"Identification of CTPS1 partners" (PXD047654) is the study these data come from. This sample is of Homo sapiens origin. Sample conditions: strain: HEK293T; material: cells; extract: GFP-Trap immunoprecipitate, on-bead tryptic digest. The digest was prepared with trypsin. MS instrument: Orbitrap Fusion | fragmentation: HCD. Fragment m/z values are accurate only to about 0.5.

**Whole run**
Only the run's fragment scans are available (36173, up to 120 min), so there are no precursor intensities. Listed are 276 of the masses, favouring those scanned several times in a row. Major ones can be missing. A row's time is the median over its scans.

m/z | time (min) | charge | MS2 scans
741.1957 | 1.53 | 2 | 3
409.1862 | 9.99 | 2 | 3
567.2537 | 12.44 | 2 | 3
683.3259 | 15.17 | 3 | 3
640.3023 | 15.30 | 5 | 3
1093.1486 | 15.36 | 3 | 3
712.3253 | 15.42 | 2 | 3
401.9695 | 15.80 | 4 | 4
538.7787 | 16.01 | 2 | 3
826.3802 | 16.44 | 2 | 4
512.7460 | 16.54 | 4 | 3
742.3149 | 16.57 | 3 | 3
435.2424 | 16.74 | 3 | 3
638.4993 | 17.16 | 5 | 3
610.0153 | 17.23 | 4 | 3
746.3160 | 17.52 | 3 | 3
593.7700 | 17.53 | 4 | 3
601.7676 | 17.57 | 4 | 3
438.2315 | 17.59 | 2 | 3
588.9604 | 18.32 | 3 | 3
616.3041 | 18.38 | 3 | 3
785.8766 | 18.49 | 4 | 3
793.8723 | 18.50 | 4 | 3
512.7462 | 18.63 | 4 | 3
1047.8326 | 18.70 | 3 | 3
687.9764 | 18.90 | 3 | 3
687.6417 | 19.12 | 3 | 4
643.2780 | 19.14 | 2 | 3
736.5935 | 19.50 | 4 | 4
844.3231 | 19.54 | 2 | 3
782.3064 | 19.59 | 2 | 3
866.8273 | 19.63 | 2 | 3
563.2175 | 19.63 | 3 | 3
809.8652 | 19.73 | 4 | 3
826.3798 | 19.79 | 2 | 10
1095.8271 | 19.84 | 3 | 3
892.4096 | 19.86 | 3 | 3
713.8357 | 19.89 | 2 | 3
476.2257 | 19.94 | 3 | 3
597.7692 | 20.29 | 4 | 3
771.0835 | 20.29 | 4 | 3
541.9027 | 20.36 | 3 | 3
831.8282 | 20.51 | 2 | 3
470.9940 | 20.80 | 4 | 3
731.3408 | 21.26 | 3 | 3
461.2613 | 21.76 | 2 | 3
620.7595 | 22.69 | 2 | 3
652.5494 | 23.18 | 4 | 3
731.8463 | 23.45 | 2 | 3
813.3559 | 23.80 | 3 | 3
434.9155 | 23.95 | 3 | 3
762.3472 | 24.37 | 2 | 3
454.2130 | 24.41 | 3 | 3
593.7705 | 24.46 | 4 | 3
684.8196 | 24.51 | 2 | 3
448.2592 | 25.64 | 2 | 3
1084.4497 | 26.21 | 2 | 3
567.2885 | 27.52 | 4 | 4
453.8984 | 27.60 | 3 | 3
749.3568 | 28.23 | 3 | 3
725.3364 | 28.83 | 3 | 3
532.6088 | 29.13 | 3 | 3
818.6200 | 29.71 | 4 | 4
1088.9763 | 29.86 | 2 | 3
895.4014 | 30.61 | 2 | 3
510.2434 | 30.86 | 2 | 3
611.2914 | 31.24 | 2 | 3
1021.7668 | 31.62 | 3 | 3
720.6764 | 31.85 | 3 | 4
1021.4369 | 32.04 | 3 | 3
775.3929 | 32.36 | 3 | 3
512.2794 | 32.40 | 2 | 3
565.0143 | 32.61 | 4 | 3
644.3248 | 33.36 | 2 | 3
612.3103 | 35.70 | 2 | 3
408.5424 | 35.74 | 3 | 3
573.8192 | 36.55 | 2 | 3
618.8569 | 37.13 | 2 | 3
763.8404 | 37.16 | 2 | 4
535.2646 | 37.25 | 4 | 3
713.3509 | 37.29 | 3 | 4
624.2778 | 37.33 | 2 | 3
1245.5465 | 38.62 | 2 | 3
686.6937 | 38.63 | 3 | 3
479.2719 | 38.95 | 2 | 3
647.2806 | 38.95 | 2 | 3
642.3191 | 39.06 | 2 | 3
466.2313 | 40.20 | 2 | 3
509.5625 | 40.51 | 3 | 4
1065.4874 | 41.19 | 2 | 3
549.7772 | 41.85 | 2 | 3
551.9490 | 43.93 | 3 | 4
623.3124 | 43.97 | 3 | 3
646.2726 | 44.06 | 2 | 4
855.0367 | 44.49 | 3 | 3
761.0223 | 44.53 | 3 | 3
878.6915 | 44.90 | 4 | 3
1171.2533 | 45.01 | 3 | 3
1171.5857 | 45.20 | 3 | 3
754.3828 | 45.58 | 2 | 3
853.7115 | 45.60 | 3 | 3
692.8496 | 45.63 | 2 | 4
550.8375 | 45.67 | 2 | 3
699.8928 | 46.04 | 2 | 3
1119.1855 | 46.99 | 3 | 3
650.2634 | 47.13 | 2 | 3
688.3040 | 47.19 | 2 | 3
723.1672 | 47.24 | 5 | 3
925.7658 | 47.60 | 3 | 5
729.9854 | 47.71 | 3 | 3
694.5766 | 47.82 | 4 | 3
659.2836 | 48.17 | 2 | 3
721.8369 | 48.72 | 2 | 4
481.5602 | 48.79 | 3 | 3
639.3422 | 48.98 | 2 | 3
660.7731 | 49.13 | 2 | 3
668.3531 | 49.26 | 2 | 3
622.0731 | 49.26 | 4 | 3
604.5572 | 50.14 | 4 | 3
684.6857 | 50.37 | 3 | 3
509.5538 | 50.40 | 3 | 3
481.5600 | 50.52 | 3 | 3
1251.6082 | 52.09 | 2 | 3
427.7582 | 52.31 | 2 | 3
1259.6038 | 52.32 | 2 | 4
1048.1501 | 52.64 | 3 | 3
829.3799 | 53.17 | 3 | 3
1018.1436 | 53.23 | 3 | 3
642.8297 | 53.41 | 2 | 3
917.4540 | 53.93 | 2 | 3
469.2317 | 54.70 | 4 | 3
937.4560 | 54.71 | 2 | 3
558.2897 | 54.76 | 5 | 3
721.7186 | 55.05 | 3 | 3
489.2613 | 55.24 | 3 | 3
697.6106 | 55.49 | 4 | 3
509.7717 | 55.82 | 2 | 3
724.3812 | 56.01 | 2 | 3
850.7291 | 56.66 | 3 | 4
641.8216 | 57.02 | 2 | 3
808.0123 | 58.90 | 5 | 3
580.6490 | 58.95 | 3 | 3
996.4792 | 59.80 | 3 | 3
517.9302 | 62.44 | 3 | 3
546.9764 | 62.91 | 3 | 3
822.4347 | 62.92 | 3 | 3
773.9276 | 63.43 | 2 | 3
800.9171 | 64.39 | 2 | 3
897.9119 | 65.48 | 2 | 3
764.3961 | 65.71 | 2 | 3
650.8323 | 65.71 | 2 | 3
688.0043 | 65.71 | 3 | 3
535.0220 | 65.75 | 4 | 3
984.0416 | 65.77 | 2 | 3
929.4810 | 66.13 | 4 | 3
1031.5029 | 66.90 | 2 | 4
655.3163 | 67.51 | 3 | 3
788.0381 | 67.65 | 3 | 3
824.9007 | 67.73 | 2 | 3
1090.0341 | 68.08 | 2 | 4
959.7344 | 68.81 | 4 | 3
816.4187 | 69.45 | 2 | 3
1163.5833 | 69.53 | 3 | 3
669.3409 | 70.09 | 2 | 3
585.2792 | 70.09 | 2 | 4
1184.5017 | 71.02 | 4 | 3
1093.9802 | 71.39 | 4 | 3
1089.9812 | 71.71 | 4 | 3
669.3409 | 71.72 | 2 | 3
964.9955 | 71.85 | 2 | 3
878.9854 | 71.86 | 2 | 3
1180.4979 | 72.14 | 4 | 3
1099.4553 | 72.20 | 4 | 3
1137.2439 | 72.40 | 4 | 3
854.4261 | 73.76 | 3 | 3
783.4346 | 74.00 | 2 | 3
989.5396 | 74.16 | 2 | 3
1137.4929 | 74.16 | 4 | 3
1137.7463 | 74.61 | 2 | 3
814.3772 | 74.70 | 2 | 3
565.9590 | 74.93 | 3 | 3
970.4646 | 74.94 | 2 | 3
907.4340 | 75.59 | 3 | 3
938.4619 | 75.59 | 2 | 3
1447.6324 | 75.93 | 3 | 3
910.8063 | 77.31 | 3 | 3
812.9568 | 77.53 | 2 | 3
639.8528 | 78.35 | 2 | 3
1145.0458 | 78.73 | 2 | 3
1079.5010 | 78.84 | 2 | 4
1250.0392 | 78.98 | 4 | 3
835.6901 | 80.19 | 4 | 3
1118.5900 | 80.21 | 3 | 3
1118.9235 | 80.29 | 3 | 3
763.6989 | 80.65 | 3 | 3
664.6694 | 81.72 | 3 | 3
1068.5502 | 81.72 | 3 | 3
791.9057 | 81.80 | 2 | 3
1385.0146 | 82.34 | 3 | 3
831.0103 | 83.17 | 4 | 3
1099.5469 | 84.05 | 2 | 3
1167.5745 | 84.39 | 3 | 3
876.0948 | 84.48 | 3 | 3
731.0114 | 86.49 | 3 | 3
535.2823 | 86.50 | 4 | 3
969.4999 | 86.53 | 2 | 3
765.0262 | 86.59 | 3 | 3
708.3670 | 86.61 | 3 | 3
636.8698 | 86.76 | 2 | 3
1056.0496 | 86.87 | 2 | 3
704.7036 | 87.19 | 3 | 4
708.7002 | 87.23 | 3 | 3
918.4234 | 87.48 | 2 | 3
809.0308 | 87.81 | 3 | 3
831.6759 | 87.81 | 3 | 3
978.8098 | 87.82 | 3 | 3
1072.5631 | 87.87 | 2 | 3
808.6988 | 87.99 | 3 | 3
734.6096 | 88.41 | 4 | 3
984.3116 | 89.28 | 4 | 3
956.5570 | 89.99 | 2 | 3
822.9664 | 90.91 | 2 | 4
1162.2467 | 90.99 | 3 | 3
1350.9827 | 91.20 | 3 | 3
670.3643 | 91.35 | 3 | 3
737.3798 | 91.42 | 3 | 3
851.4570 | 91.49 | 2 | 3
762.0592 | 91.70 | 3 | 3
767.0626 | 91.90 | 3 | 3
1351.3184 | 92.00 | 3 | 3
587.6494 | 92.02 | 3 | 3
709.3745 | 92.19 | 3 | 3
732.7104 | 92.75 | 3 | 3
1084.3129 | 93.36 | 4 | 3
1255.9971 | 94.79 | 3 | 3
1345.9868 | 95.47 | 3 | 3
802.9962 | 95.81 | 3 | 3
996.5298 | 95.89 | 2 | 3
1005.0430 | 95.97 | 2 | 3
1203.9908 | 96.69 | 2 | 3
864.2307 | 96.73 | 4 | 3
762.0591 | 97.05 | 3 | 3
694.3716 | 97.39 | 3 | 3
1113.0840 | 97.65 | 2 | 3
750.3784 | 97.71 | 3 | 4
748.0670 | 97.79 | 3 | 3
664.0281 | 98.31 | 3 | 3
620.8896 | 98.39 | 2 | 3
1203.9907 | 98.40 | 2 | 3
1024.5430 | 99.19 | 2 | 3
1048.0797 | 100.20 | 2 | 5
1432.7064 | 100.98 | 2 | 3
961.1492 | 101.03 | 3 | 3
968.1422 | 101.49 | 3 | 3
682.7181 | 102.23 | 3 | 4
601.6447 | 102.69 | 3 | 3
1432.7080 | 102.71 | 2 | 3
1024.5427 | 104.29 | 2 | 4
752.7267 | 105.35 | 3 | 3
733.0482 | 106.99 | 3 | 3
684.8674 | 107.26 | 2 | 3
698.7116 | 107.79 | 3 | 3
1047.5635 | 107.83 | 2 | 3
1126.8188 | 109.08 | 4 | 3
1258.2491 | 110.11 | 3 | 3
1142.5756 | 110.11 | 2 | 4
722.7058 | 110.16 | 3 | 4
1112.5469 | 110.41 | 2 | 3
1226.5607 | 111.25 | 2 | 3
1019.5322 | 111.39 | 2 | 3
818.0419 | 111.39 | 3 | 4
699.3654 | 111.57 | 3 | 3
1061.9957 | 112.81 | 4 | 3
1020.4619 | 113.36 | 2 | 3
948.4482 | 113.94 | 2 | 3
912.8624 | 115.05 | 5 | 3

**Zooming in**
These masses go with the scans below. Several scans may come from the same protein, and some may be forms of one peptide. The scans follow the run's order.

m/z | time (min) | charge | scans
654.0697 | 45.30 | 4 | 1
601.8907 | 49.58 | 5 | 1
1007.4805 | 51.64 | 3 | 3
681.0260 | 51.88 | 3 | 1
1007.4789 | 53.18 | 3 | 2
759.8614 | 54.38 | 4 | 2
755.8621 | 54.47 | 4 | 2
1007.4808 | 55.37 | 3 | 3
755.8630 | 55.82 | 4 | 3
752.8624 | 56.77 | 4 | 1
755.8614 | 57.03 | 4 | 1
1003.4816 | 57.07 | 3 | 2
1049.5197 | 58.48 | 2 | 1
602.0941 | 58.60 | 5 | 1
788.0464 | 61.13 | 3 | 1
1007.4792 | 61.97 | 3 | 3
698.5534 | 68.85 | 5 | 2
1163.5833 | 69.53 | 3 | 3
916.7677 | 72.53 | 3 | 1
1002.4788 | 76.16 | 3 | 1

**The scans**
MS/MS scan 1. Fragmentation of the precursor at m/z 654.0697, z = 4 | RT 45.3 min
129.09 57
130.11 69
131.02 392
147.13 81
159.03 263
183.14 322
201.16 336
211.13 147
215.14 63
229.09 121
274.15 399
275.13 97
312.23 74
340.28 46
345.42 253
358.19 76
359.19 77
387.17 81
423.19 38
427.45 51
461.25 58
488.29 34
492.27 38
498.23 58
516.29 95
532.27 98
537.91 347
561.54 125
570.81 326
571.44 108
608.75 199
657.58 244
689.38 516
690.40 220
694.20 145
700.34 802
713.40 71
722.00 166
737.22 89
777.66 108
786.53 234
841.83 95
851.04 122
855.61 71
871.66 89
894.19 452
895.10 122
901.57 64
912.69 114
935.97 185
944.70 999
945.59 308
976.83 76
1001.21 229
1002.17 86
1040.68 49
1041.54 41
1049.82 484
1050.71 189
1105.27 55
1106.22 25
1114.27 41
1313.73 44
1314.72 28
Assigned peaks: 147.13 [y1 +K]; 461.25 [y3 +WQ]; 532.27 [y4 +A]; 608.75 [y9++]; 1313.73 [y10 +P]; 657.58 [y10++]; 722.00 [y11++ +E]; 786.53 [y12++ +E]; 894.19 [y14++ +SQ]; 944.70 [y15++ +T]; 1001.21 [y16++ +I]; 1049.82 [y17++ +P]; 700.34 [y17+++]; 1114.27 [y18++ +E]; 274.15 [b3 +SAD]; 387.17 [b4 +L]; 516.29 [b5 +E]; 976.83 [b17++]; 129.09 [y1-H2O]; 130.11 [y1-NH3]; 777.66 [y12-H2O++]; 1040.68 [y17-H2O++]; 1105.27 [y18-H2O++]; 498.23 [b5-H2O]; 131.02 [a2]; 359.19 [a4]; 488.29 [a5]; 1314.72 [y10 iso1]
Ranked matches:
1. SADLEPITSQEEPVRYHEAWQK [very strong, 99%]

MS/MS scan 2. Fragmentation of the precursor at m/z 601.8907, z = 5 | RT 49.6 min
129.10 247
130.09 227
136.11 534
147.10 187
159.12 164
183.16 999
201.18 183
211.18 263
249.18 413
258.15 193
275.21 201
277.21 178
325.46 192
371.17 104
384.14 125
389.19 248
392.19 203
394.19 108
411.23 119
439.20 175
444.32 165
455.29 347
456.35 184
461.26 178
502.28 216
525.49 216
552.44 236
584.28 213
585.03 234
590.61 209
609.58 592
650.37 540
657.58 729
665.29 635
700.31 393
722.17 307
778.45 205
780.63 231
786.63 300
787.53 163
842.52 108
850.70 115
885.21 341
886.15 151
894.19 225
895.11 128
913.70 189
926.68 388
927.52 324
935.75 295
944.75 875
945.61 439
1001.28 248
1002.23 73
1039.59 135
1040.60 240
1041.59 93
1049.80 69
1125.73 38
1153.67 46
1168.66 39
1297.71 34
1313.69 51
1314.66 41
Assigned peaks: 147.10 [y1 +K]; 275.21 [y2 +Q]; 461.26 [y3 +W]; 1313.69 [y10]; 657.58 [y10++]; 722.17 [y11++ +E]; 786.63 [y12++ +E]; 1049.80 [y17++]; 700.31 [y17+++]; 277.21 [b2 +YI]; 392.19 [b3 +D]; 665.29 [b6 +SAD]; 778.45 [b7 +L]; 129.10 [y1-H2O]; 258.15 [y2-NH3]; 444.32 [y3-NH3]; 249.18 [a2]; 944.75 [y15++ or b17++]; 136.11 [imm. Y]; 159.12 [imm. W]; 1314.66 [y10 iso1]
Ranked matches:
1. YIDSADLEPITSQ(+0.98)EEPVRYHEAWQK [weak, 40%]
2. YIDSADLEPITSQEEPVRYHEAWQK as its M+1 isotope [very weak, 20%]
3. YIDSADLEPITSQEEPVR(+0.98)YHEAWQK [very weak, 15%]
4. another sequence or form [very weak, 25%]

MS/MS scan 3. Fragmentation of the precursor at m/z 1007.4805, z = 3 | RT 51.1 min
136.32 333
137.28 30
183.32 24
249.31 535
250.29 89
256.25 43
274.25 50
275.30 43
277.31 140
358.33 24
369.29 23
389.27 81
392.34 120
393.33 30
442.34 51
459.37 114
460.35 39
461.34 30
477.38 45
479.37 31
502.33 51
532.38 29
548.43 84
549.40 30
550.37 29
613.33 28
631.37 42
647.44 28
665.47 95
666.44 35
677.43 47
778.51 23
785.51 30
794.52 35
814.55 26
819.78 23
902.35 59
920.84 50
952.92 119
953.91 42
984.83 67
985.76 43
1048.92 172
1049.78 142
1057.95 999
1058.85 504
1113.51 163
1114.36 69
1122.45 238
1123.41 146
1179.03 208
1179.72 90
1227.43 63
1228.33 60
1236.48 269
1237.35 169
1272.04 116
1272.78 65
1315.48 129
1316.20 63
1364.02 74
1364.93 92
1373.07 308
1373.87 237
Assigned peaks: 477.38 [y3 +W(+15.99)QK]; 548.43 [y4 +A]; 677.43 [y5 +E]; 814.55 [y6 +H]; 794.52 [y12++]; 902.35 [y14++ +SQ]; 952.92 [y15++ +T]; 1057.95 [y17++ +PI]; 1122.45 [y18++ +E]; 1179.03 [y19++ +L]; 1236.48 [y20++ +D]; 1272.04 [y21++ +A]; 1315.48 [y22++ +S]; 1373.07 [y23++ +D]; 277.31 [b2 +YI]; 392.34 [b3 +D]; 479.37 [b4 +S]; 665.47 [b6 +AD]; 778.51 [b7 +L]; 1272.78 [b22++]; 459.37 [y3-H2O]; 1048.92 [y17-H2O++]; 532.38 [b5-H2O]; 647.44 [b6-H2O]; 1364.93 [b23-H2O++]; 249.31 [a2]; 1113.51 [y18-H2O++ or y18-NH3++]; 136.32 [imm. Y]; 393.33 [b3 iso1]; 549.40 [y4 iso1]; 666.44 [b6 iso1]
Ranked matches:
1. YIDSADLEPITSQEEPVRYHEAW(+15.99)QK [strong, 90%]

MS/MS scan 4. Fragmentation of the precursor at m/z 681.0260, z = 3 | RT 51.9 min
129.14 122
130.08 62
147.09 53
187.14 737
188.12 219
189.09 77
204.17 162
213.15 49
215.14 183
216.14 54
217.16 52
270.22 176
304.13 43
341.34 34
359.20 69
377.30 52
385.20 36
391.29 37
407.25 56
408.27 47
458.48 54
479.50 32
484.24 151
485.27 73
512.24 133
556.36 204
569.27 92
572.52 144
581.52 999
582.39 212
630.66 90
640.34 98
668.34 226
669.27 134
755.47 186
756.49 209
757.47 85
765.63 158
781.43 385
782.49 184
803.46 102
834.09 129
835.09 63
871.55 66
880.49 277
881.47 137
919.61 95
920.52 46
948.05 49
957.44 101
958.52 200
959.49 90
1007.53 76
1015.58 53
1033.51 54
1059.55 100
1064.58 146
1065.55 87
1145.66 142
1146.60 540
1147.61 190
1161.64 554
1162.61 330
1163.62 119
Assigned peaks: 147.09 [y1 +K]; 204.17 [y2 +G]; 803.46 [y8]; 1007.53 [y10 +GF]; 1064.58 [y11 +G]; 1161.64 [y12 +P]; 581.52 [y12++]; 765.63 [y16++]; 834.09 [y17++ +H]; 556.36 [y17+++]; 217.16 [b2 +LC]; 304.13 [b3 +S]; 512.24 [b5 +AH]; 569.27 [b6 +G]; 668.34 [b7 +V]; 781.43 [b8 +L]; 391.29 [b8++]; 880.49 [b9 +V]; 919.61 [b19++]; 948.05 [b20++ +G]; 129.14 [y1-H2O]; 187.14 [y2-NH3]; 572.52 [y12-H2O++]; 756.49 [y16-H2O++]; 484.24 [a5]; 640.34 [a7]; 782.49 [b8 iso1]; 881.47 [b9 iso1]; 1065.55 [y11 iso1]; 1162.61 [y12 iso1]
Ranked matches:
1. LCSAHGVLVPGGFGVRGTEGK [very strong, 99%]

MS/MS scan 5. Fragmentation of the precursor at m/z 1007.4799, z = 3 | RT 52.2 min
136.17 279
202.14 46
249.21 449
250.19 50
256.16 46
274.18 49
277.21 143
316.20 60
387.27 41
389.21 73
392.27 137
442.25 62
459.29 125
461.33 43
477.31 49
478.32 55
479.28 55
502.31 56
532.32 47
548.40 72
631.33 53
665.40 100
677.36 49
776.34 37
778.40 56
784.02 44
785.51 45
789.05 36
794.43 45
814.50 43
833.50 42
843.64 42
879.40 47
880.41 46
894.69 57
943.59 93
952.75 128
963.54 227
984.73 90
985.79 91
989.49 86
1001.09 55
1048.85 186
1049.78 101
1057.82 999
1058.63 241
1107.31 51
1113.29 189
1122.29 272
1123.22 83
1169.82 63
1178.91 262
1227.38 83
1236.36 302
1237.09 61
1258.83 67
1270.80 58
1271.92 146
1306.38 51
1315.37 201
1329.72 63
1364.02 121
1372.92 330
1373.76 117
Same precursor as scan 3. The peaks in common include scan 3's y15++, y17++, y18++, y19++, y20++, y21++, y22++ and y23++.
Assigned peaks: 477.31 [y3 +W(+15.99)QK]; 548.40 [y4 +A]; 677.36 [y5 +E]; 814.50 [y6 +H]; 1329.72 [y10]; 794.43 [y12++ +EE]; 952.75 [y15++ +TSQ]; 1057.82 [y17++ +PI]; 1122.29 [y18++ +E]; 1178.91 [y19++ +L]; 1236.36 [y20++ +D]; 1271.92 [y21++ +A]; 1315.37 [y22++ +S]; 1372.92 [y23++ +D]; 277.21 [b2 +YI]; 392.27 [b3 +D]; 665.40 [b6 +SAD]; 778.40 [b7 +L]; 1237.09 [b21++]; 459.29 [y3-H2O]; 943.59 [y15-H2O++]; 1048.85 [y17-H2O++]; 1113.29 [y18-H2O++]; 1169.82 [y19-H2O++]; 1227.38 [y20-H2O++]; 1306.38 [y22-H2O++]; 461.33 [b4-H2O]; 532.32 [b5-H2O]; 249.21 [a2]; 136.17 [imm. Y]
Ranked matches:
1. YIDSADLEPITSQEEPVRYHEAW(+15.99)QK [strong, 90%]

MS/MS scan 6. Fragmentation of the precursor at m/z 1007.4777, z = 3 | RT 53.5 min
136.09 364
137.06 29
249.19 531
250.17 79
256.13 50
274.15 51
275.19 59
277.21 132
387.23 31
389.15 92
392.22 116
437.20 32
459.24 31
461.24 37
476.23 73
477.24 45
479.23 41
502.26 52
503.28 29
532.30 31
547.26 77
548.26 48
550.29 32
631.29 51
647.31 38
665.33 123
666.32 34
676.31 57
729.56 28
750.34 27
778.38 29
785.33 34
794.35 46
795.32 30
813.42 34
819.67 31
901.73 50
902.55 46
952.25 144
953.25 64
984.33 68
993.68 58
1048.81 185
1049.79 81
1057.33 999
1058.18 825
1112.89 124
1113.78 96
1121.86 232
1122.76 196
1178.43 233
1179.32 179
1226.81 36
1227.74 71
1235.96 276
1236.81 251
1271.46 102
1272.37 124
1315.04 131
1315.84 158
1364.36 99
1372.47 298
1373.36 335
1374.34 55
Assigned peaks: nothing assigned
Ranked matches: no reliable match

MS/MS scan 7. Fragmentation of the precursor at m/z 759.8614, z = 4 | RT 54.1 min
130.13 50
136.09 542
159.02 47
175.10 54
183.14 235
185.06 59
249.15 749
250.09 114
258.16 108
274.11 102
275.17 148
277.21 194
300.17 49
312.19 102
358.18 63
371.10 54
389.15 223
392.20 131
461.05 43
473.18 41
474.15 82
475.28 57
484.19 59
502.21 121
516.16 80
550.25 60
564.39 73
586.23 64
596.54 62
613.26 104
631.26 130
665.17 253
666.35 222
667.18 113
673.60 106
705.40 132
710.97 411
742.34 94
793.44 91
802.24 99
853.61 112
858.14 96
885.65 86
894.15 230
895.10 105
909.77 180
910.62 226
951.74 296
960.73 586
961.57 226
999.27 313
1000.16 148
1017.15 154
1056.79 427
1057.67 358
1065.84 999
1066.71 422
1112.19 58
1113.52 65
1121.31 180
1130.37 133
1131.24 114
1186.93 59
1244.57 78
Relative to scan 3, this peptide measures about 16.00 Da heavier. The peaks in common include scan 3's b2, b3 and b6. Shifted by that mass, divided by the ion's charge: that scan's y4 to 564.39, y12++ to 802.24, y15++ to 960.73, y17++ to 1065.84, y18++ to 1130.37.
Assigned peaks: 275.17 [y2 +QK]; 564.39 [y4 +AW(+31.99)]; 673.60 [y10++]; 802.24 [y12++ +EE]; 909.77 [y14++ +SQ]; 960.73 [y15++ +T]; 1017.15 [y16++ +I]; 1065.84 [y17++ +P]; 710.97 [y17+++]; 1130.37 [y18++ +E]; 1186.93 [y19++ +L]; 1244.57 [y20++ +D]; 853.61 [y21+++ +A]; 277.21 [b2 +YI]; 392.20 [b3 +D]; 550.25 [b5 +SA]; 665.17 [b6 +D]; 130.13 [y1-NH3]; 258.16 [y2-NH3]; 793.44 [y12-H2O++]; 1056.79 [y17-H2O++]; 249.15 [a2]; 136.09 [imm. Y]
Ranked matches:
1. YIDSADLEPITSQEEPVRYHEAW(+31.99)QK [strong, 85%]
2. another sequence or form [very weak, 15%]

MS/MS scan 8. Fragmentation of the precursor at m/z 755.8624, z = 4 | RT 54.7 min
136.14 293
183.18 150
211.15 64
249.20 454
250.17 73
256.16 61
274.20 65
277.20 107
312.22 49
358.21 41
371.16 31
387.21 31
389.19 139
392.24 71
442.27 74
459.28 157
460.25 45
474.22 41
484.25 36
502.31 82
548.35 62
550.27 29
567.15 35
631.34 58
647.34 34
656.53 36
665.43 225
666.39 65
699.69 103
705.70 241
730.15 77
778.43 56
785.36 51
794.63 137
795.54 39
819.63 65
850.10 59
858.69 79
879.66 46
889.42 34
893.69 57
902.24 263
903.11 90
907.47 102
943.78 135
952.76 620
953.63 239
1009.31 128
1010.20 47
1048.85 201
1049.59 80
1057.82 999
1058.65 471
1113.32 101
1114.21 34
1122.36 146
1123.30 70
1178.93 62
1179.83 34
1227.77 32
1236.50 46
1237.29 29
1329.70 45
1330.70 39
The same neutral mass as scan 3, at another charge, but 4 min later. Recurring here: scan 3's b7, y4, y12++, y14++, y15++, y17++, y18++ and y19++.
Assigned peaks: 548.35 [y4]; 1329.70 [y10]; 730.15 [y11++ +E]; 794.63 [y12++ +E]; 858.69 [y13++ +Q]; 902.24 [y14++ +S]; 952.76 [y15++ +T]; 1009.31 [y16++ +I]; 1057.82 [y17++ +P]; 705.70 [y17+++]; 1122.36 [y18++ +E]; 1178.93 [y19++ +L]; 277.20 [b2 +YI]; 392.24 [b3 +D]; 550.27 [b5 +SA]; 665.43 [b6 +D]; 778.43 [b7 +L]; 907.47 [b8 +E]; 459.28 [y3-H2O]; 1048.85 [y17-H2O++]; 1113.32 [y18-H2O++]; 647.34 [b6-H2O]; 889.42 [b8-H2O]; 249.20 [a2]; 136.14 [imm. Y]; 666.39 [b6 iso1]; 1330.70 [y10 iso1]
Ranked matches:
1. YIDSADLEPITSQEEPVRYHEAW(+15.99)QK [moderate, 70%]
2. another sequence or form [very weak, 30%]

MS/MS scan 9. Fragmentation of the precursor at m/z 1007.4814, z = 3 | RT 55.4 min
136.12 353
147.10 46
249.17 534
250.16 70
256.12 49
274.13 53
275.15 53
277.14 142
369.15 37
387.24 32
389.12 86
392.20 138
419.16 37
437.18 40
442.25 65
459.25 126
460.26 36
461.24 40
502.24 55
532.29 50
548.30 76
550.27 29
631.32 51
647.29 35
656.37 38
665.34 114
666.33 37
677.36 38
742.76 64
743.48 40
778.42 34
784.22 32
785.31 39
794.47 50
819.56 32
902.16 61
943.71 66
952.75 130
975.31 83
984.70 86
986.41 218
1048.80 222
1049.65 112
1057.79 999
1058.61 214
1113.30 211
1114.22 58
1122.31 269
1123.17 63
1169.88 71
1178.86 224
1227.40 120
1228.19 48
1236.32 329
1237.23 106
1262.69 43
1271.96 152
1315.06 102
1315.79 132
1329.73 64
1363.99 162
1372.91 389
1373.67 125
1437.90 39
Assigned peaks: nothing assigned
Ranked matches: not identified

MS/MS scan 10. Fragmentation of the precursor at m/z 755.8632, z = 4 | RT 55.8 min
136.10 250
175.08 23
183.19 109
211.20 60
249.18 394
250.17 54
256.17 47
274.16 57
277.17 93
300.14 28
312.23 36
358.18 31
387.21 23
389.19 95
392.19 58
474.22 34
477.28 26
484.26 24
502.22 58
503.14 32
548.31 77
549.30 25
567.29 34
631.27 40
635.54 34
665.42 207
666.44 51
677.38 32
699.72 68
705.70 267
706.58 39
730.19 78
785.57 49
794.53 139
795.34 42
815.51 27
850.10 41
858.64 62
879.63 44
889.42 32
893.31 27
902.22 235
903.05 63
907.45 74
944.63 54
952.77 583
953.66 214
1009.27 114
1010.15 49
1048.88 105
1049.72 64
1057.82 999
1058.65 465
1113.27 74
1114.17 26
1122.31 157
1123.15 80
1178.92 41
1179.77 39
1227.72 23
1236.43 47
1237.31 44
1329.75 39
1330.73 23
The same neutral mass as scan 3, in a different charge state, but 5 min later. Recurring here: that scan's y3, y4, y5, y12++, y14++, y15++, y17++ and y18++.
Assigned peaks: 477.28 [y3 +W(+15.99)QK]; 548.31 [y4 +A]; 677.38 [y5 +E]; 1329.75 [y10]; 794.53 [y12++ +EE]; 858.64 [y13++ +Q]; 902.22 [y14++ +S]; 952.77 [y15++ +T]; 1009.27 [y16++ +I]; 1057.82 [y17++ +P]; 705.70 [y17+++]; 1122.31 [y18++ +E]; 277.17 [b2 +YI]; 392.19 [b3 +D]; 907.45 [b8]; 889.42 [b8-H2O]; 249.18 [a2]; 665.42 [b6 or y10++]; 1048.88 [y17-H2O++ or y17-NH3++]; 136.10 [imm. Y]; 549.30 [y4 iso1]; 1330.73 [y10 iso1]
Ranked matches:
1. YIDSADLEPITSQEEPVRYHEAW(+15.99)QK [moderate, 70%]
2. another sequence or form [very weak, 30%]

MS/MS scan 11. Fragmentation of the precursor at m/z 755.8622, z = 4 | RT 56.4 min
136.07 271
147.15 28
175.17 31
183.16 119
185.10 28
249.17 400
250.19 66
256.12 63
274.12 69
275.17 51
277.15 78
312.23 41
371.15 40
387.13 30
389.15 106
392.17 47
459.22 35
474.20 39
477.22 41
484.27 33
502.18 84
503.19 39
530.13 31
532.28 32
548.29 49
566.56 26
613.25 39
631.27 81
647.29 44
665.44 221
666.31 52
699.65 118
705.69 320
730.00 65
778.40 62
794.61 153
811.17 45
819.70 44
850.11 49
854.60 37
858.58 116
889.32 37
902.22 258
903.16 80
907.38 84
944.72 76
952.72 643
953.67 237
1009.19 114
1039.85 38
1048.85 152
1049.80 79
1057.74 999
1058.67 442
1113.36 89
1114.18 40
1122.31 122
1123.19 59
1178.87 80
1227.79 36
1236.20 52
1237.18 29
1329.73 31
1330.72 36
Assigned peaks: nothing assigned
Ranked matches: no peptide assigned

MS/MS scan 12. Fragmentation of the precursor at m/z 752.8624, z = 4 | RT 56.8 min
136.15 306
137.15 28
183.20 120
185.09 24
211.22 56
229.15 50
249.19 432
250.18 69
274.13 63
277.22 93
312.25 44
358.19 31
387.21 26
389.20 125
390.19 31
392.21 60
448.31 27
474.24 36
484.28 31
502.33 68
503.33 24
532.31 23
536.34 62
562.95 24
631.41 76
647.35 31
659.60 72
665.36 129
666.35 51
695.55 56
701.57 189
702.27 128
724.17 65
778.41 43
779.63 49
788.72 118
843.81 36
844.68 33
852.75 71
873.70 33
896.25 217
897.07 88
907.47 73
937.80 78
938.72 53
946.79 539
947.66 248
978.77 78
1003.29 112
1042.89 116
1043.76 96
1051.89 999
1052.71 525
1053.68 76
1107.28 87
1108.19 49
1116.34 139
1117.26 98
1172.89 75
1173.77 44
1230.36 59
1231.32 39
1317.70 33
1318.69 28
Relative to scan 5, this peptide measures about 12.00 Da lighter. Recurring here: that scan's b2, b3 and b7. Shifted by that mass, divided by the ion's charge: that scan's y4 to 536.34, y10 to 1317.70, y12++ to 788.72, y15++ to 946.79, y17++ to 1051.89.
Assigned peaks: 536.34 [y4]; 1317.70 [y10]; 659.60 [y10++]; 788.72 [y12++ +EE]; 852.75 [y13++ +Q]; 896.25 [y14++ +S]; 946.79 [y15++ +T]; 1003.29 [y16++ +I]; 1051.89 [y17++ +P]; 701.57 [y17+++]; 1116.34 [y18++ +E]; 1230.36 [y20++ +DL]; 277.22 [b2 +YI]; 392.21 [b3 +D]; 778.41 [b7]; 907.47 [b8 +E]; 448.31 [y3-NH3]; 1107.28 [y18-H2O++]; 532.31 [b5-H2O]; 249.19 [a2]; 665.36 [y5 or b6]; 1042.89 [y17-H2O++ or y17-NH3++]; 136.15 [imm. Y]; 1318.69 [y10 iso1]
Ranked matches:
1. YIDSADLEPITSQEEPVRYHEAW(+3.99)QK [strong, 85%]
2. another sequence or form [very weak, 15%]

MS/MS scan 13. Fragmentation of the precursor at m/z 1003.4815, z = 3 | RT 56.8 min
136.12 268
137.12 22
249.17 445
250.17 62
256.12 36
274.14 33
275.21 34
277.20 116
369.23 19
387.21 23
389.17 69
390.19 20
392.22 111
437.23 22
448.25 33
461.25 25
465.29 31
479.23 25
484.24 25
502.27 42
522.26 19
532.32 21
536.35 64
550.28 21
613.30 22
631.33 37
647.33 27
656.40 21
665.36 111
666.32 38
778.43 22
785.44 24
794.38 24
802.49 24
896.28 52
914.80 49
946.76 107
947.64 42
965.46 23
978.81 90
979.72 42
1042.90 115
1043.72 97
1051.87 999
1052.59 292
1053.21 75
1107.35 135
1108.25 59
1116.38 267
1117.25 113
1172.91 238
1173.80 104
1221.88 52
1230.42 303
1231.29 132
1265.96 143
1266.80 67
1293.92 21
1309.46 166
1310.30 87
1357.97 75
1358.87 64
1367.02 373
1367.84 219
The same neutral mass as scan 12, at another charge and at about the same time. Recurring here: that scan's b2, b3, b7, y4, y15++, y17++, y18++ and y20++.
Assigned peaks: 275.21 [y2 +QK]; 465.29 [y3 +W(+3.99)]; 536.35 [y4 +A]; 802.49 [y6 +HE]; 965.46 [y7 +Y]; 946.76 [y15++]; 1051.87 [y17++ +PI]; 1116.38 [y18++ +E]; 1230.42 [y20++ +DL]; 1265.96 [y21++ +A]; 1309.46 [y22++ +S]; 1367.02 [y23++ +D]; 277.20 [b2 +YI]; 392.22 [b3 +D]; 479.23 [b4 +S]; 550.28 [b5 +A]; 778.43 [b7 +DL]; 448.25 [y3-NH3]; 785.44 [y6-NH3]; 1107.35 [y18-H2O++]; 461.25 [b4-H2O]; 532.32 [b5-H2O]; 249.17 [a2]; 665.36 [y5 or b6]; 1172.91 [y19++ or b20++]; 136.12 [imm. Y]
Ranked matches:
1. YIDSADLEPITSQEEPVRYHEAW(+3.99)QK [strong, 90%]

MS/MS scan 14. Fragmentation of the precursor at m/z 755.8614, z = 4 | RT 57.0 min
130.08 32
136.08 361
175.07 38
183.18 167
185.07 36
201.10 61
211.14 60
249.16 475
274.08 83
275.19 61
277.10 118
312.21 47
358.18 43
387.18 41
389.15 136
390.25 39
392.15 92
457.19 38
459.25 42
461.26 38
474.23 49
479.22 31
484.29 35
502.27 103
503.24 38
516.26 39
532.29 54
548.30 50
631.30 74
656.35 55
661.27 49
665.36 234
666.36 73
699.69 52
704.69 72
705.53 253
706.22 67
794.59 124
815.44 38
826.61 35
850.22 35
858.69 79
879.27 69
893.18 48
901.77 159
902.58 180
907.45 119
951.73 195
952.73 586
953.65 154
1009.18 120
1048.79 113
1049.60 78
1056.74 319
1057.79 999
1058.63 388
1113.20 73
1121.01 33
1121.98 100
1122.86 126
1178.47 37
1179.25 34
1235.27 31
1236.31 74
The same neutral mass as scan 5, in a different charge state, but 5 min later. The peaks in common include scan 5's b3, b6, y4, y12++, y15++, y17++, y18++ and y20++.
Assigned peaks: 548.30 [y4]; 794.59 [y12++]; 858.69 [y13++ +Q]; 901.77 [y14++ +S]; 952.73 [y15++ +T]; 1009.18 [y16++ +I]; 1057.79 [y17++ +P]; 705.53 [y17+++]; 1121.98 [y18++ +E]; 1236.31 [y20++ +DL]; 277.10 [b2 +YI]; 392.15 [b3 +D]; 479.22 [b4 +S]; 665.36 [b6 +AD]; 907.45 [b8 +LE]; 130.08 [y1-NH3]; 459.25 [y3-H2O]; 1048.79 [y17-H2O++]; 461.26 [b4-H2O]; 532.29 [b5-H2O]; 249.16 [a2]; 136.08 [imm. Y]; 666.36 [b6 iso1]
Ranked matches:
1. YIDSADLEPITSQEEPVRYHEAW(+15.99)QK [moderate, 65%]
2. YIDSADLEPITSQEEP(+15.99)VRYHEAWQK [very weak, 5%]
3. another sequence or form [very weak, 30%]

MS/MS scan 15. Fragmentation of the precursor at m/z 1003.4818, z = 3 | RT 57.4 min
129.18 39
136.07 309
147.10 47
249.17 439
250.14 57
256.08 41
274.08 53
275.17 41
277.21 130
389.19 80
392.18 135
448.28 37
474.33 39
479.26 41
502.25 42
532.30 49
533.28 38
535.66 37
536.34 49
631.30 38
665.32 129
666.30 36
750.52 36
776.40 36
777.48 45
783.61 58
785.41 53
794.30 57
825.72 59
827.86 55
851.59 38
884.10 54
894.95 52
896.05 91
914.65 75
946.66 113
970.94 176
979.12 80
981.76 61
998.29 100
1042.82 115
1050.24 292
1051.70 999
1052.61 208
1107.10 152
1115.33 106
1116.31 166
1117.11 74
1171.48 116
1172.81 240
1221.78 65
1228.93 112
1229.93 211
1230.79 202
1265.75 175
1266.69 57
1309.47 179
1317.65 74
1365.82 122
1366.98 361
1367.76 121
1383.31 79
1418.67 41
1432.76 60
The same precursor as scan 13. Shared peaks include scan 13's y4, y15++, y17++, y18++, y20++, y21++, y22++ and y23++.
Assigned peaks: 147.10 [y1 +K]; 536.34 [y4 +AW(+3.99)Q]; 1317.65 [y10]; 896.05 [y14++]; 946.66 [y15++ +T]; 1051.70 [y17++ +PI]; 1116.31 [y18++ +E]; 1229.93 [y20++ +DL]; 1265.75 [y21++ +A]; 1309.47 [y22++ +S]; 1366.98 [y23++ +D]; 277.21 [b2 +YI]; 392.18 [b3 +D]; 479.26 [b4 +S]; 894.95 [b16++]; 448.28 [y3-NH3]; 785.41 [y6-NH3]; 1107.10 [y18-H2O++]; 532.30 [b5-H2O]; 249.17 [a2]; 665.32 [y5 or b6]; 1172.81 [y19++ or b20++]; 136.07 [imm. Y]
Ranked matches:
1. YIDSADLEPITSQEEPVRYHEAW(+3.99)QK [strong, 85%]
2. another sequence or form [very weak, 15%]

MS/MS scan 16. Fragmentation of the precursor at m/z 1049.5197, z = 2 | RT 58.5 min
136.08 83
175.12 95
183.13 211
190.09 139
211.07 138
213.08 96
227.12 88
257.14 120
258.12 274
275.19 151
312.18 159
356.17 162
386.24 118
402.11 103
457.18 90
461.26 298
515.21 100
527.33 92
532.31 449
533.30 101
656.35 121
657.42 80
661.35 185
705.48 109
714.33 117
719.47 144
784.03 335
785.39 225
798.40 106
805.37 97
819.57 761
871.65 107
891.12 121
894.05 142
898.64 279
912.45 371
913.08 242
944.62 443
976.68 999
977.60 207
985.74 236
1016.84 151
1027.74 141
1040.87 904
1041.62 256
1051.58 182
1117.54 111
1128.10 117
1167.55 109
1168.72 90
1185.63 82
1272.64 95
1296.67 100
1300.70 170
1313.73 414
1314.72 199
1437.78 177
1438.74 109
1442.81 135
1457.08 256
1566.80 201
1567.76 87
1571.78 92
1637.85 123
Compared with scan 1, the neutral mass is about 515.22 Da lighter. The peaks in common include scan 1's y3, y4, y10, y14++ and y15++. Shifted by that mass, divided by the ion's charge: that scan's b17++ to 719.47 (b12++ here).
Assigned peaks: 275.19 [y2 +QK]; 461.26 [y3 +W]; 532.31 [y4 +A]; 661.35 [y5 +E]; 798.40 [y6 +H]; 1117.54 [y8 +RY]; 1313.73 [y10 +PV]; 1442.81 [y11 +E]; 1571.78 [y12 +E]; 894.05 [y14++ +SQ]; 944.62 [y15++ +T]; 211.07 [b2 +PI]; 312.18 [b3 +T]; 527.33 [b5 +SQ]; 656.35 [b6 +E]; 785.39 [b7 +E]; 1300.70 [b11]; 1437.78 [b12 +H]; 719.47 [b12++]; 1566.80 [b13 +E]; 784.03 [b13++]; 1637.85 [b14 +A]; 819.57 [b14++]; 912.45 [b15++ +W]; 976.68 [b16++ +Q]; 257.14 [y2-H2O]; 515.21 [y4-NH3]; 1296.67 [y10-NH3]; 183.13 [a2]; 1272.64 [a11]; 1040.87 [precursor-H2O++]; 136.08 [imm. Y]; 533.30 [y4 iso1]; 1314.72 [y10 iso1]; 1438.74 [b12 iso1]; 1567.76 [b13 iso1]
Ranked matches:
1. PITSQEEPVRYHEAWQK [very strong, 99%]

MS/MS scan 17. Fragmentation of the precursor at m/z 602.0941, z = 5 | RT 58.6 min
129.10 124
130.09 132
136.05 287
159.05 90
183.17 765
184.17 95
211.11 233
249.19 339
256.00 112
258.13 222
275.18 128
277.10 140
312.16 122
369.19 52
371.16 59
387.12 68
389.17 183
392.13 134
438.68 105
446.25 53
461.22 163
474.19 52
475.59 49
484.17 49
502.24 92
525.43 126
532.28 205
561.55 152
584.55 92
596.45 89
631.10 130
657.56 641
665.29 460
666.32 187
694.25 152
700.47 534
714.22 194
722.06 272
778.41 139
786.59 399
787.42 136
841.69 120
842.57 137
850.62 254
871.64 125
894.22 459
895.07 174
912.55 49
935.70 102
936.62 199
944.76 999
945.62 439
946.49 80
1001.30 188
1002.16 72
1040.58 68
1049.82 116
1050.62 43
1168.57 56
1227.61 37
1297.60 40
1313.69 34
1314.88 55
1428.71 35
Assigned peaks: 275.18 [y2 +QK]; 461.22 [y3 +W]; 532.28 [y4 +A]; 1313.69 [y10]; 657.56 [y10++]; 722.06 [y11++ +E]; 786.59 [y12++ +E]; 850.62 [y13++ +Q]; 894.22 [y14++ +S]; 596.45 [y14+++]; 1001.30 [y16++ +IT]; 1049.82 [y17++ +P]; 700.47 [y17+++]; 277.10 [b2 +YI]; 392.13 [b3 +D]; 665.29 [b6 +SAD]; 778.41 [b7 +L]; 129.10 [y1-H2O]; 130.09 [y1-NH3]; 258.13 [y2-NH3]; 1040.58 [y17-H2O++]; 249.19 [a2]; 935.70 [b17-H2O++ or y15-H2O++]; 944.76 [y15++ or b17++]; 136.05 [imm. Y]; 159.05 [imm. W]; 666.32 [b6 iso1]
Ranked matches:
1. YIDSADLEPITSQEEPVRYHEAWQK as its M+2 isotope [very strong, 99%]

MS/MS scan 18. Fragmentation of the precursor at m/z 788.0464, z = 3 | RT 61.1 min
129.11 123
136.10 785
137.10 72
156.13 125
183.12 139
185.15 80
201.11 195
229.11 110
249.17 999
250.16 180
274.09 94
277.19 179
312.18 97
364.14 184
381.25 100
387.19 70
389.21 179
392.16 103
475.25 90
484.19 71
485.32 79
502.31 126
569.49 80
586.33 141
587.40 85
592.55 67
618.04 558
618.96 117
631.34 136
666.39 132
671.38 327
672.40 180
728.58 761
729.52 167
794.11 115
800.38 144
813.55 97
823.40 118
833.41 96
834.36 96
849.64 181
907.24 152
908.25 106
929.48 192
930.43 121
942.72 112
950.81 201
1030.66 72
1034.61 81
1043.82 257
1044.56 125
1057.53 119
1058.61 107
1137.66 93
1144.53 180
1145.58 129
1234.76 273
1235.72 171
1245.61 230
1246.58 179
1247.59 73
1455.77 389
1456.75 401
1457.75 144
Compared with scan 12, the neutral mass is about 646.30 Da lighter. The peaks in common include scan 12's b2 and b3. Shifted by that mass, divided by the ion's charge: that scan's y10 to 671.38 (y5 here), y17++ to 728.58 (y12++ here), y20++ to 907.24 (y15++ here).
Assigned peaks: 156.13 [y1 +H]; 475.25 [y3 +RY]; 671.38 [y5 +PV]; 800.38 [y6 +E]; 929.48 [y7 +E]; 1057.53 [y8 +Q]; 1144.53 [y9 +S]; 1245.61 [y10 +T]; 1455.77 [y12 +PI]; 728.58 [y12++]; 849.64 [y14++ +LE]; 907.24 [y15++ +D]; 942.72 [y16++ +A]; 1043.82 [y18++ +DS]; 277.19 [b2 +YI]; 392.16 [b3 +D]; 1034.61 [y18-H2O++]; 249.17 [a2]; 364.14 [a3]; 136.10 [imm. Y]; 672.40 [y5 iso1]; 930.43 [y7 iso1]; 1145.58 [y9 iso1]; 1246.58 [y10 iso1]; 1456.75 [y12 iso1]
Ranked matches:
1. YIDSADLEPITSQEEPVRYH [very strong, 99%]

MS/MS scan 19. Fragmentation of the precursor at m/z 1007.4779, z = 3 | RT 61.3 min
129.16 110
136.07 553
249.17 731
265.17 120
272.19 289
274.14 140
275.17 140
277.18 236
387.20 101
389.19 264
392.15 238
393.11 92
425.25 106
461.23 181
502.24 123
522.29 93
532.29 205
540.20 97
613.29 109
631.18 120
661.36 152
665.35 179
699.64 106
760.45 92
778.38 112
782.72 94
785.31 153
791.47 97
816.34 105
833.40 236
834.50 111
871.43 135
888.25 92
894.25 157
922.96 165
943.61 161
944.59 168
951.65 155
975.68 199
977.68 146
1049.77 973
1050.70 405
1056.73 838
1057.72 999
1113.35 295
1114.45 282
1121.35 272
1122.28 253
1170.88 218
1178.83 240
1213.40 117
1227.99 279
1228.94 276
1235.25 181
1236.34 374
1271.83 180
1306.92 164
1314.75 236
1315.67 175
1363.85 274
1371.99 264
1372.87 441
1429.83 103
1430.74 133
The same precursor as scan 5, but 9 min later. A modification may sit on another residue here, which would move the fragments between the two sites. The peaks in common include scan 5's b2, b3, b6, b7, y17++, y19++, y20++ and y23++.
Assigned peaks: 275.17 [y2 +QK]; 461.23 [y3 +W]; 532.29 [y4 +A]; 661.36 [y5 +E]; 944.59 [y15++]; 1057.72 [y17++ +P(+15.99)I]; 1178.83 [y19++ +LE]; 1236.34 [y20++ +D]; 1372.87 [y23++ +DSA]; 277.18 [b2 +YI]; 392.15 [b3 +D]; 665.35 [b6 +SAD]; 778.38 [b7 +L]; 249.17 [a2]; 522.29 [a5]; 894.25 [y14++ or b16-H2O++]; 1271.83 [y21++ or b22-H2O++]; 136.07 [imm. Y]
Ranked matches:
1. YIDSADLEP(+15.99)ITSQEEPVRYHEAWQK [moderate, 65%]
2. another sequence or form [very weak, 35%]

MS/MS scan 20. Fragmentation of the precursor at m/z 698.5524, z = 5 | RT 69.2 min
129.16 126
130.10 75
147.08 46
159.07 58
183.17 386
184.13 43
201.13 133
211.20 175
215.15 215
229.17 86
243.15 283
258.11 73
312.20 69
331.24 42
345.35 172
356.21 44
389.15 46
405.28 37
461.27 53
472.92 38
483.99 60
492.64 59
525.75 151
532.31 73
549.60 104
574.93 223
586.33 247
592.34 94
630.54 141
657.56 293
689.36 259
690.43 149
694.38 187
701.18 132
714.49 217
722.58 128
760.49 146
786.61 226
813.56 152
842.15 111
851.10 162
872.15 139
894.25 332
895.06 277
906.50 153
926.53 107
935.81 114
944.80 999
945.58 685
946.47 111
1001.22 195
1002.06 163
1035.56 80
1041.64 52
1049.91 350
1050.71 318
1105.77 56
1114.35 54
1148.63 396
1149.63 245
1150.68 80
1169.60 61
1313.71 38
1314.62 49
Assigned peaks: 147.08 [y1 +K]; 461.27 [y3 +WQ]; 532.31 [y4 +A]; 331.24 [y5++ +E]; 1314.62 [y10]; 722.58 [y11++ +E]; 851.10 [y13++ +QE]; 894.25 [y14++ +S]; 944.80 [y15++ +T]; 1049.91 [y17++ +PI]; 1114.35 [y18++ +E]; 872.15 [y22+++]; 243.15 [b2 +LE]; 356.21 [b3 +I]; 760.49 [b6 +KYI]; 1148.63 [b10]; 574.93 [b10++]; 129.16 [y1-H2O]; 258.11 [y2-NH3]; 1105.77 [y18-H2O++]; 215.15 [a2]; 630.54 [y15+++ or b5-NH3]; 159.07 [imm. W]; 1149.63 [b10 iso1]
Ranked matches:
1. LEIKYIDSADLEPITSQEEPVR(+0.98)YHEAWQK [very weak, 25%]
2. LEIKYIDSADLEPITSQ(+0.98)EEPVRYHEAWQK [very weak, 20%]
3. LEIKYIDSADLEPITSQEEPVRYHEAWQ(+0.98)K [very weak, 10%]
4. LEIKYIDSADLEPITSQEEPVRYHEAWQK as its M+1 isotope [very weak, 5%]
5. another sequence or form [weak, 40%]

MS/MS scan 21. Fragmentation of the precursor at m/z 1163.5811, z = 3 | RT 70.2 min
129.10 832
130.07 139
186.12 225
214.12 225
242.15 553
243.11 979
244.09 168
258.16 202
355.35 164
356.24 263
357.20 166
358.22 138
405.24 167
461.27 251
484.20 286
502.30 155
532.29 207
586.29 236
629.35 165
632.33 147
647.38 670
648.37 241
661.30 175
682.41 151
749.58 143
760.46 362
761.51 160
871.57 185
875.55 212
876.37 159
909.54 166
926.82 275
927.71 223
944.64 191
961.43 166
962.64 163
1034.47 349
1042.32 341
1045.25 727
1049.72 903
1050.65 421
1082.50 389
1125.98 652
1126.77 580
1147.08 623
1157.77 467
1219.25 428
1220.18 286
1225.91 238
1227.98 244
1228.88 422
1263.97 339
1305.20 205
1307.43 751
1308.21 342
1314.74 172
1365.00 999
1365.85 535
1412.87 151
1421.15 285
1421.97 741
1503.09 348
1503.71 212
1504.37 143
Assigned peaks: 461.27 [y3 +WQK]; 532.29 [y4 +A]; 661.30 [y5 +E]; 961.43 [y7 +YH]; 1049.72 [y17++]; 1228.88 [y20++ +DLE]; 1263.97 [y21++ +A]; 1307.43 [y22++ +S]; 1365.00 [y23++ +D]; 1421.97 [y24++ +I]; 1503.09 [y25++ +Y]; 1045.25 [y26+++ +K]; 1125.98 [y28+++ +EI]; 243.11 [b2 +LE]; 356.24 [b3 +I]; 484.20 [b4 +K]; 647.38 [b5 +Y]; 760.46 [b6 +I]; 875.55 [b7 +D]; 129.10 [y1-H2O]; 258.16 [y2-NH3]; 1412.87 [y24-H2O++]; 629.35 [b5-H2O]; 1157.77 [precursor-H2O+++]; 648.37 [b5 iso1]; 761.51 [b6 iso1]
Ranked matches:
1. LEIKYIDSADLEPITSQ(+0.98)EEPVRYHEAWQK [very weak, 30%]
2. LEIKYIDSADLEPITSQEEPVR(+0.98)YHEAWQK [very weak, 30%]
3. LEIKYIDSADLEPITSQEEPVRYHEAWQK as its M+1 isotope [very weak, 10%]
4. another sequence or form [very weak, 30%]

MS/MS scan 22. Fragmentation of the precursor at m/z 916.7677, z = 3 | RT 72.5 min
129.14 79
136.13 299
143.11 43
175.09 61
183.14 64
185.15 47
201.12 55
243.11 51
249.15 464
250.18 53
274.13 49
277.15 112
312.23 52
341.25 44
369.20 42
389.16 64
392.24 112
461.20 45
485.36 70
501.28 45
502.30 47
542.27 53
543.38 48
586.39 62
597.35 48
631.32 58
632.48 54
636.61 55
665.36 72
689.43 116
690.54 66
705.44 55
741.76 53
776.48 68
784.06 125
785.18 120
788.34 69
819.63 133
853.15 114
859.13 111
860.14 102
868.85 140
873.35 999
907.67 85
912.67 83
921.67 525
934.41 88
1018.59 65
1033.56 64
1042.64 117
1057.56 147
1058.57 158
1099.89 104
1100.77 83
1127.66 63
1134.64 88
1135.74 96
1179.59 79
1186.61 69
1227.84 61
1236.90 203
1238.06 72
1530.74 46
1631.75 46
Relative to scan 18, this peptide measures about 386.16 Da heavier. Shared peaks include that scan's b2 and b3. Moved by the same mass: scan 18's y1 to 542.27 (y4 here), y5 to 1057.56 (y8 here), y6 to 1186.61 (y9 here), y9 to 1530.74 (y12 here), y10 to 1631.75 (y13 here).
Assigned peaks: 542.27 [y4]; 705.44 [y5 +Y]; 1057.56 [y8 +PVR]; 1186.61 [y9 +E]; 1530.74 [y12 +SQE]; 1631.75 [y13 +T]; 873.35 [y14++ +I]; 921.67 [y15++ +P]; 1042.64 [y17++ +LE]; 1099.89 [y18++ +D]; 1135.74 [y19++ +A]; 1236.90 [y21++ +DS]; 277.15 [b2 +YI]; 392.24 [b3 +D]; 665.36 [b6 +SAD]; 907.67 [b8 +LE]; 912.67 [y15-H2O++]; 1033.56 [y17-H2O++]; 461.20 [b4-H2O]; 249.15 [a2]; 136.13 [imm. Y]
Ranked matches:
1. YIDSADLEPITSQEEPVRYHEAW [very strong, 99%]

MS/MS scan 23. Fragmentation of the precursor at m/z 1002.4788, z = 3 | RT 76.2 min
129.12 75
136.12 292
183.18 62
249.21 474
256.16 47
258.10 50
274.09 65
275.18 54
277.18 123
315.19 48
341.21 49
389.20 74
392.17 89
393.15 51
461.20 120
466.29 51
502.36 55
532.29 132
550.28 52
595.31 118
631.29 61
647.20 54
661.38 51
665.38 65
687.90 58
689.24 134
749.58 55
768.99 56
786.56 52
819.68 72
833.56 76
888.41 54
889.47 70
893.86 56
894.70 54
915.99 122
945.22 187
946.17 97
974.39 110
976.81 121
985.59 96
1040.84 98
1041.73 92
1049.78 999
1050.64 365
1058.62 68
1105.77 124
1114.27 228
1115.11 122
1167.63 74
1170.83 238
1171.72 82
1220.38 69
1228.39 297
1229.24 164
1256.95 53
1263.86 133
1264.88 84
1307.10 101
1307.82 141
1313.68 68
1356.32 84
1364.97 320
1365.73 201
Against scan 13, the neutral mass is about 3.01 Da lighter. Recurring here: that scan's b2, b3 and b5. Moved by the same mass, divided by the ion's charge: scan 13's y22++ to 1307.82.
Assigned peaks: 461.20 [y3 +WQK]; 532.29 [y4 +A]; 661.38 [y5 +E]; 1313.68 [y10]; 786.56 [y12++ +EE]; 1049.78 [y17++]; 1307.82 [y22++]; 1364.97 [y23++ +D]; 277.18 [b2 +YI]; 392.17 [b3 +D]; 550.28 [b5 +SA]; 665.38 [b6 +D]; 129.12 [y1-H2O]; 258.10 [y2-NH3]; 1105.77 [y18-H2O++]; 1356.32 [y23-H2O++]; 647.20 [b6-H2O]; 889.47 [b8-H2O]; 249.21 [a2]; 945.22 [y15++ or b17++]; 1228.39 [y20++ or b21-H2O++]; 136.12 [imm. Y]
Ranked matches:
1. YIDSADLEPITSQ(+0.98)EEPVRYHEAWQK [moderate, 75%]
2. YIDSADLEPITSQEEPVRYHEAWQK as its M+1 isotope [very weak, 15%]

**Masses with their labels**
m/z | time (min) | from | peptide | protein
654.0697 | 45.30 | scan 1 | SADLEPITSQEEPVRYHEAWQK | CTPS1
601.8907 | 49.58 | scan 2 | YIDSADLEPITSQ(+0.98)EEPVRYHEAWQK (only a guess) | CTPS1, if the peptide is right
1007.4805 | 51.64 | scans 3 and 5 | YIDSADLEPITSQEEPVRYHEAW(+15.99)QK | CTPS1
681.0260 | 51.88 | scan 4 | LCSAHGVLVPGGFGVRGTEGK | CTPS1
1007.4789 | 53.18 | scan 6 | unknown | -
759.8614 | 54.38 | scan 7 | YIDSADLEPITSQEEPVRYHEAW(+31.99)QK | CTPS1
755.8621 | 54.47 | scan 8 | YIDSADLEPITSQEEPVRYHEAW(+15.99)QK (uncertain) | CTPS1, if the peptide is right
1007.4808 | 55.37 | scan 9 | unknown | -
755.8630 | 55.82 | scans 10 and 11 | YIDSADLEPITSQEEPVRYHEAW(+15.99)QK (uncertain) | CTPS1, if the peptide is right
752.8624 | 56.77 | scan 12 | YIDSADLEPITSQEEPVRYHEAW(+3.99)QK | CTPS1
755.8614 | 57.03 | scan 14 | YIDSADLEPITSQEEPVRYHEAW(+15.99)QK (uncertain) | CTPS1, if the peptide is right
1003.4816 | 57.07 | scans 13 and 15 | YIDSADLEPITSQEEPVRYHEAW(+3.99)QK | CTPS1
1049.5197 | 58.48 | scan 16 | PITSQEEPVRYHEAWQK | CTPS1
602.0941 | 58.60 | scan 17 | YIDSADLEPITSQEEPVRYHEAWQK as its M+2 isotope | CTPS1
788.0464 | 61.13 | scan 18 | YIDSADLEPITSQEEPVRYH | CTPS1
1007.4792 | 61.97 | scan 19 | YIDSADLEP(+15.99)ITSQEEPVRYHEAWQK (uncertain) | CTPS1, if the peptide is right
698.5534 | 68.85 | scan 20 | LEIKYIDSADLEPITSQEEPVR(+0.98)YHEAWQK (only a guess) | CTPS1, if the peptide is right
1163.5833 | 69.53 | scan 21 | LEIKYIDSADLEPITSQ(+0.98)EEPVRYHEAWQK (only a guess) | CTPS1, if the peptide is right
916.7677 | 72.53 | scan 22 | YIDSADLEPITSQEEPVRYHEAW | CTPS1
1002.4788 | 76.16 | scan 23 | YIDSADLEPITSQ(+0.98)EEPVRYHEAWQK (uncertain) | CTPS1

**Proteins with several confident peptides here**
- Scans 1, 3, 4, 5, 7, 12, 13, 15, 16, 17, 18, 22 and 23: 6 peptides of CTP synthase 1 (CTPS1, P17812). These scans cover residues 336-381 of its 591 residues. Scans 2, 8, 10, 14, 19, 20 and 21 may belong here too.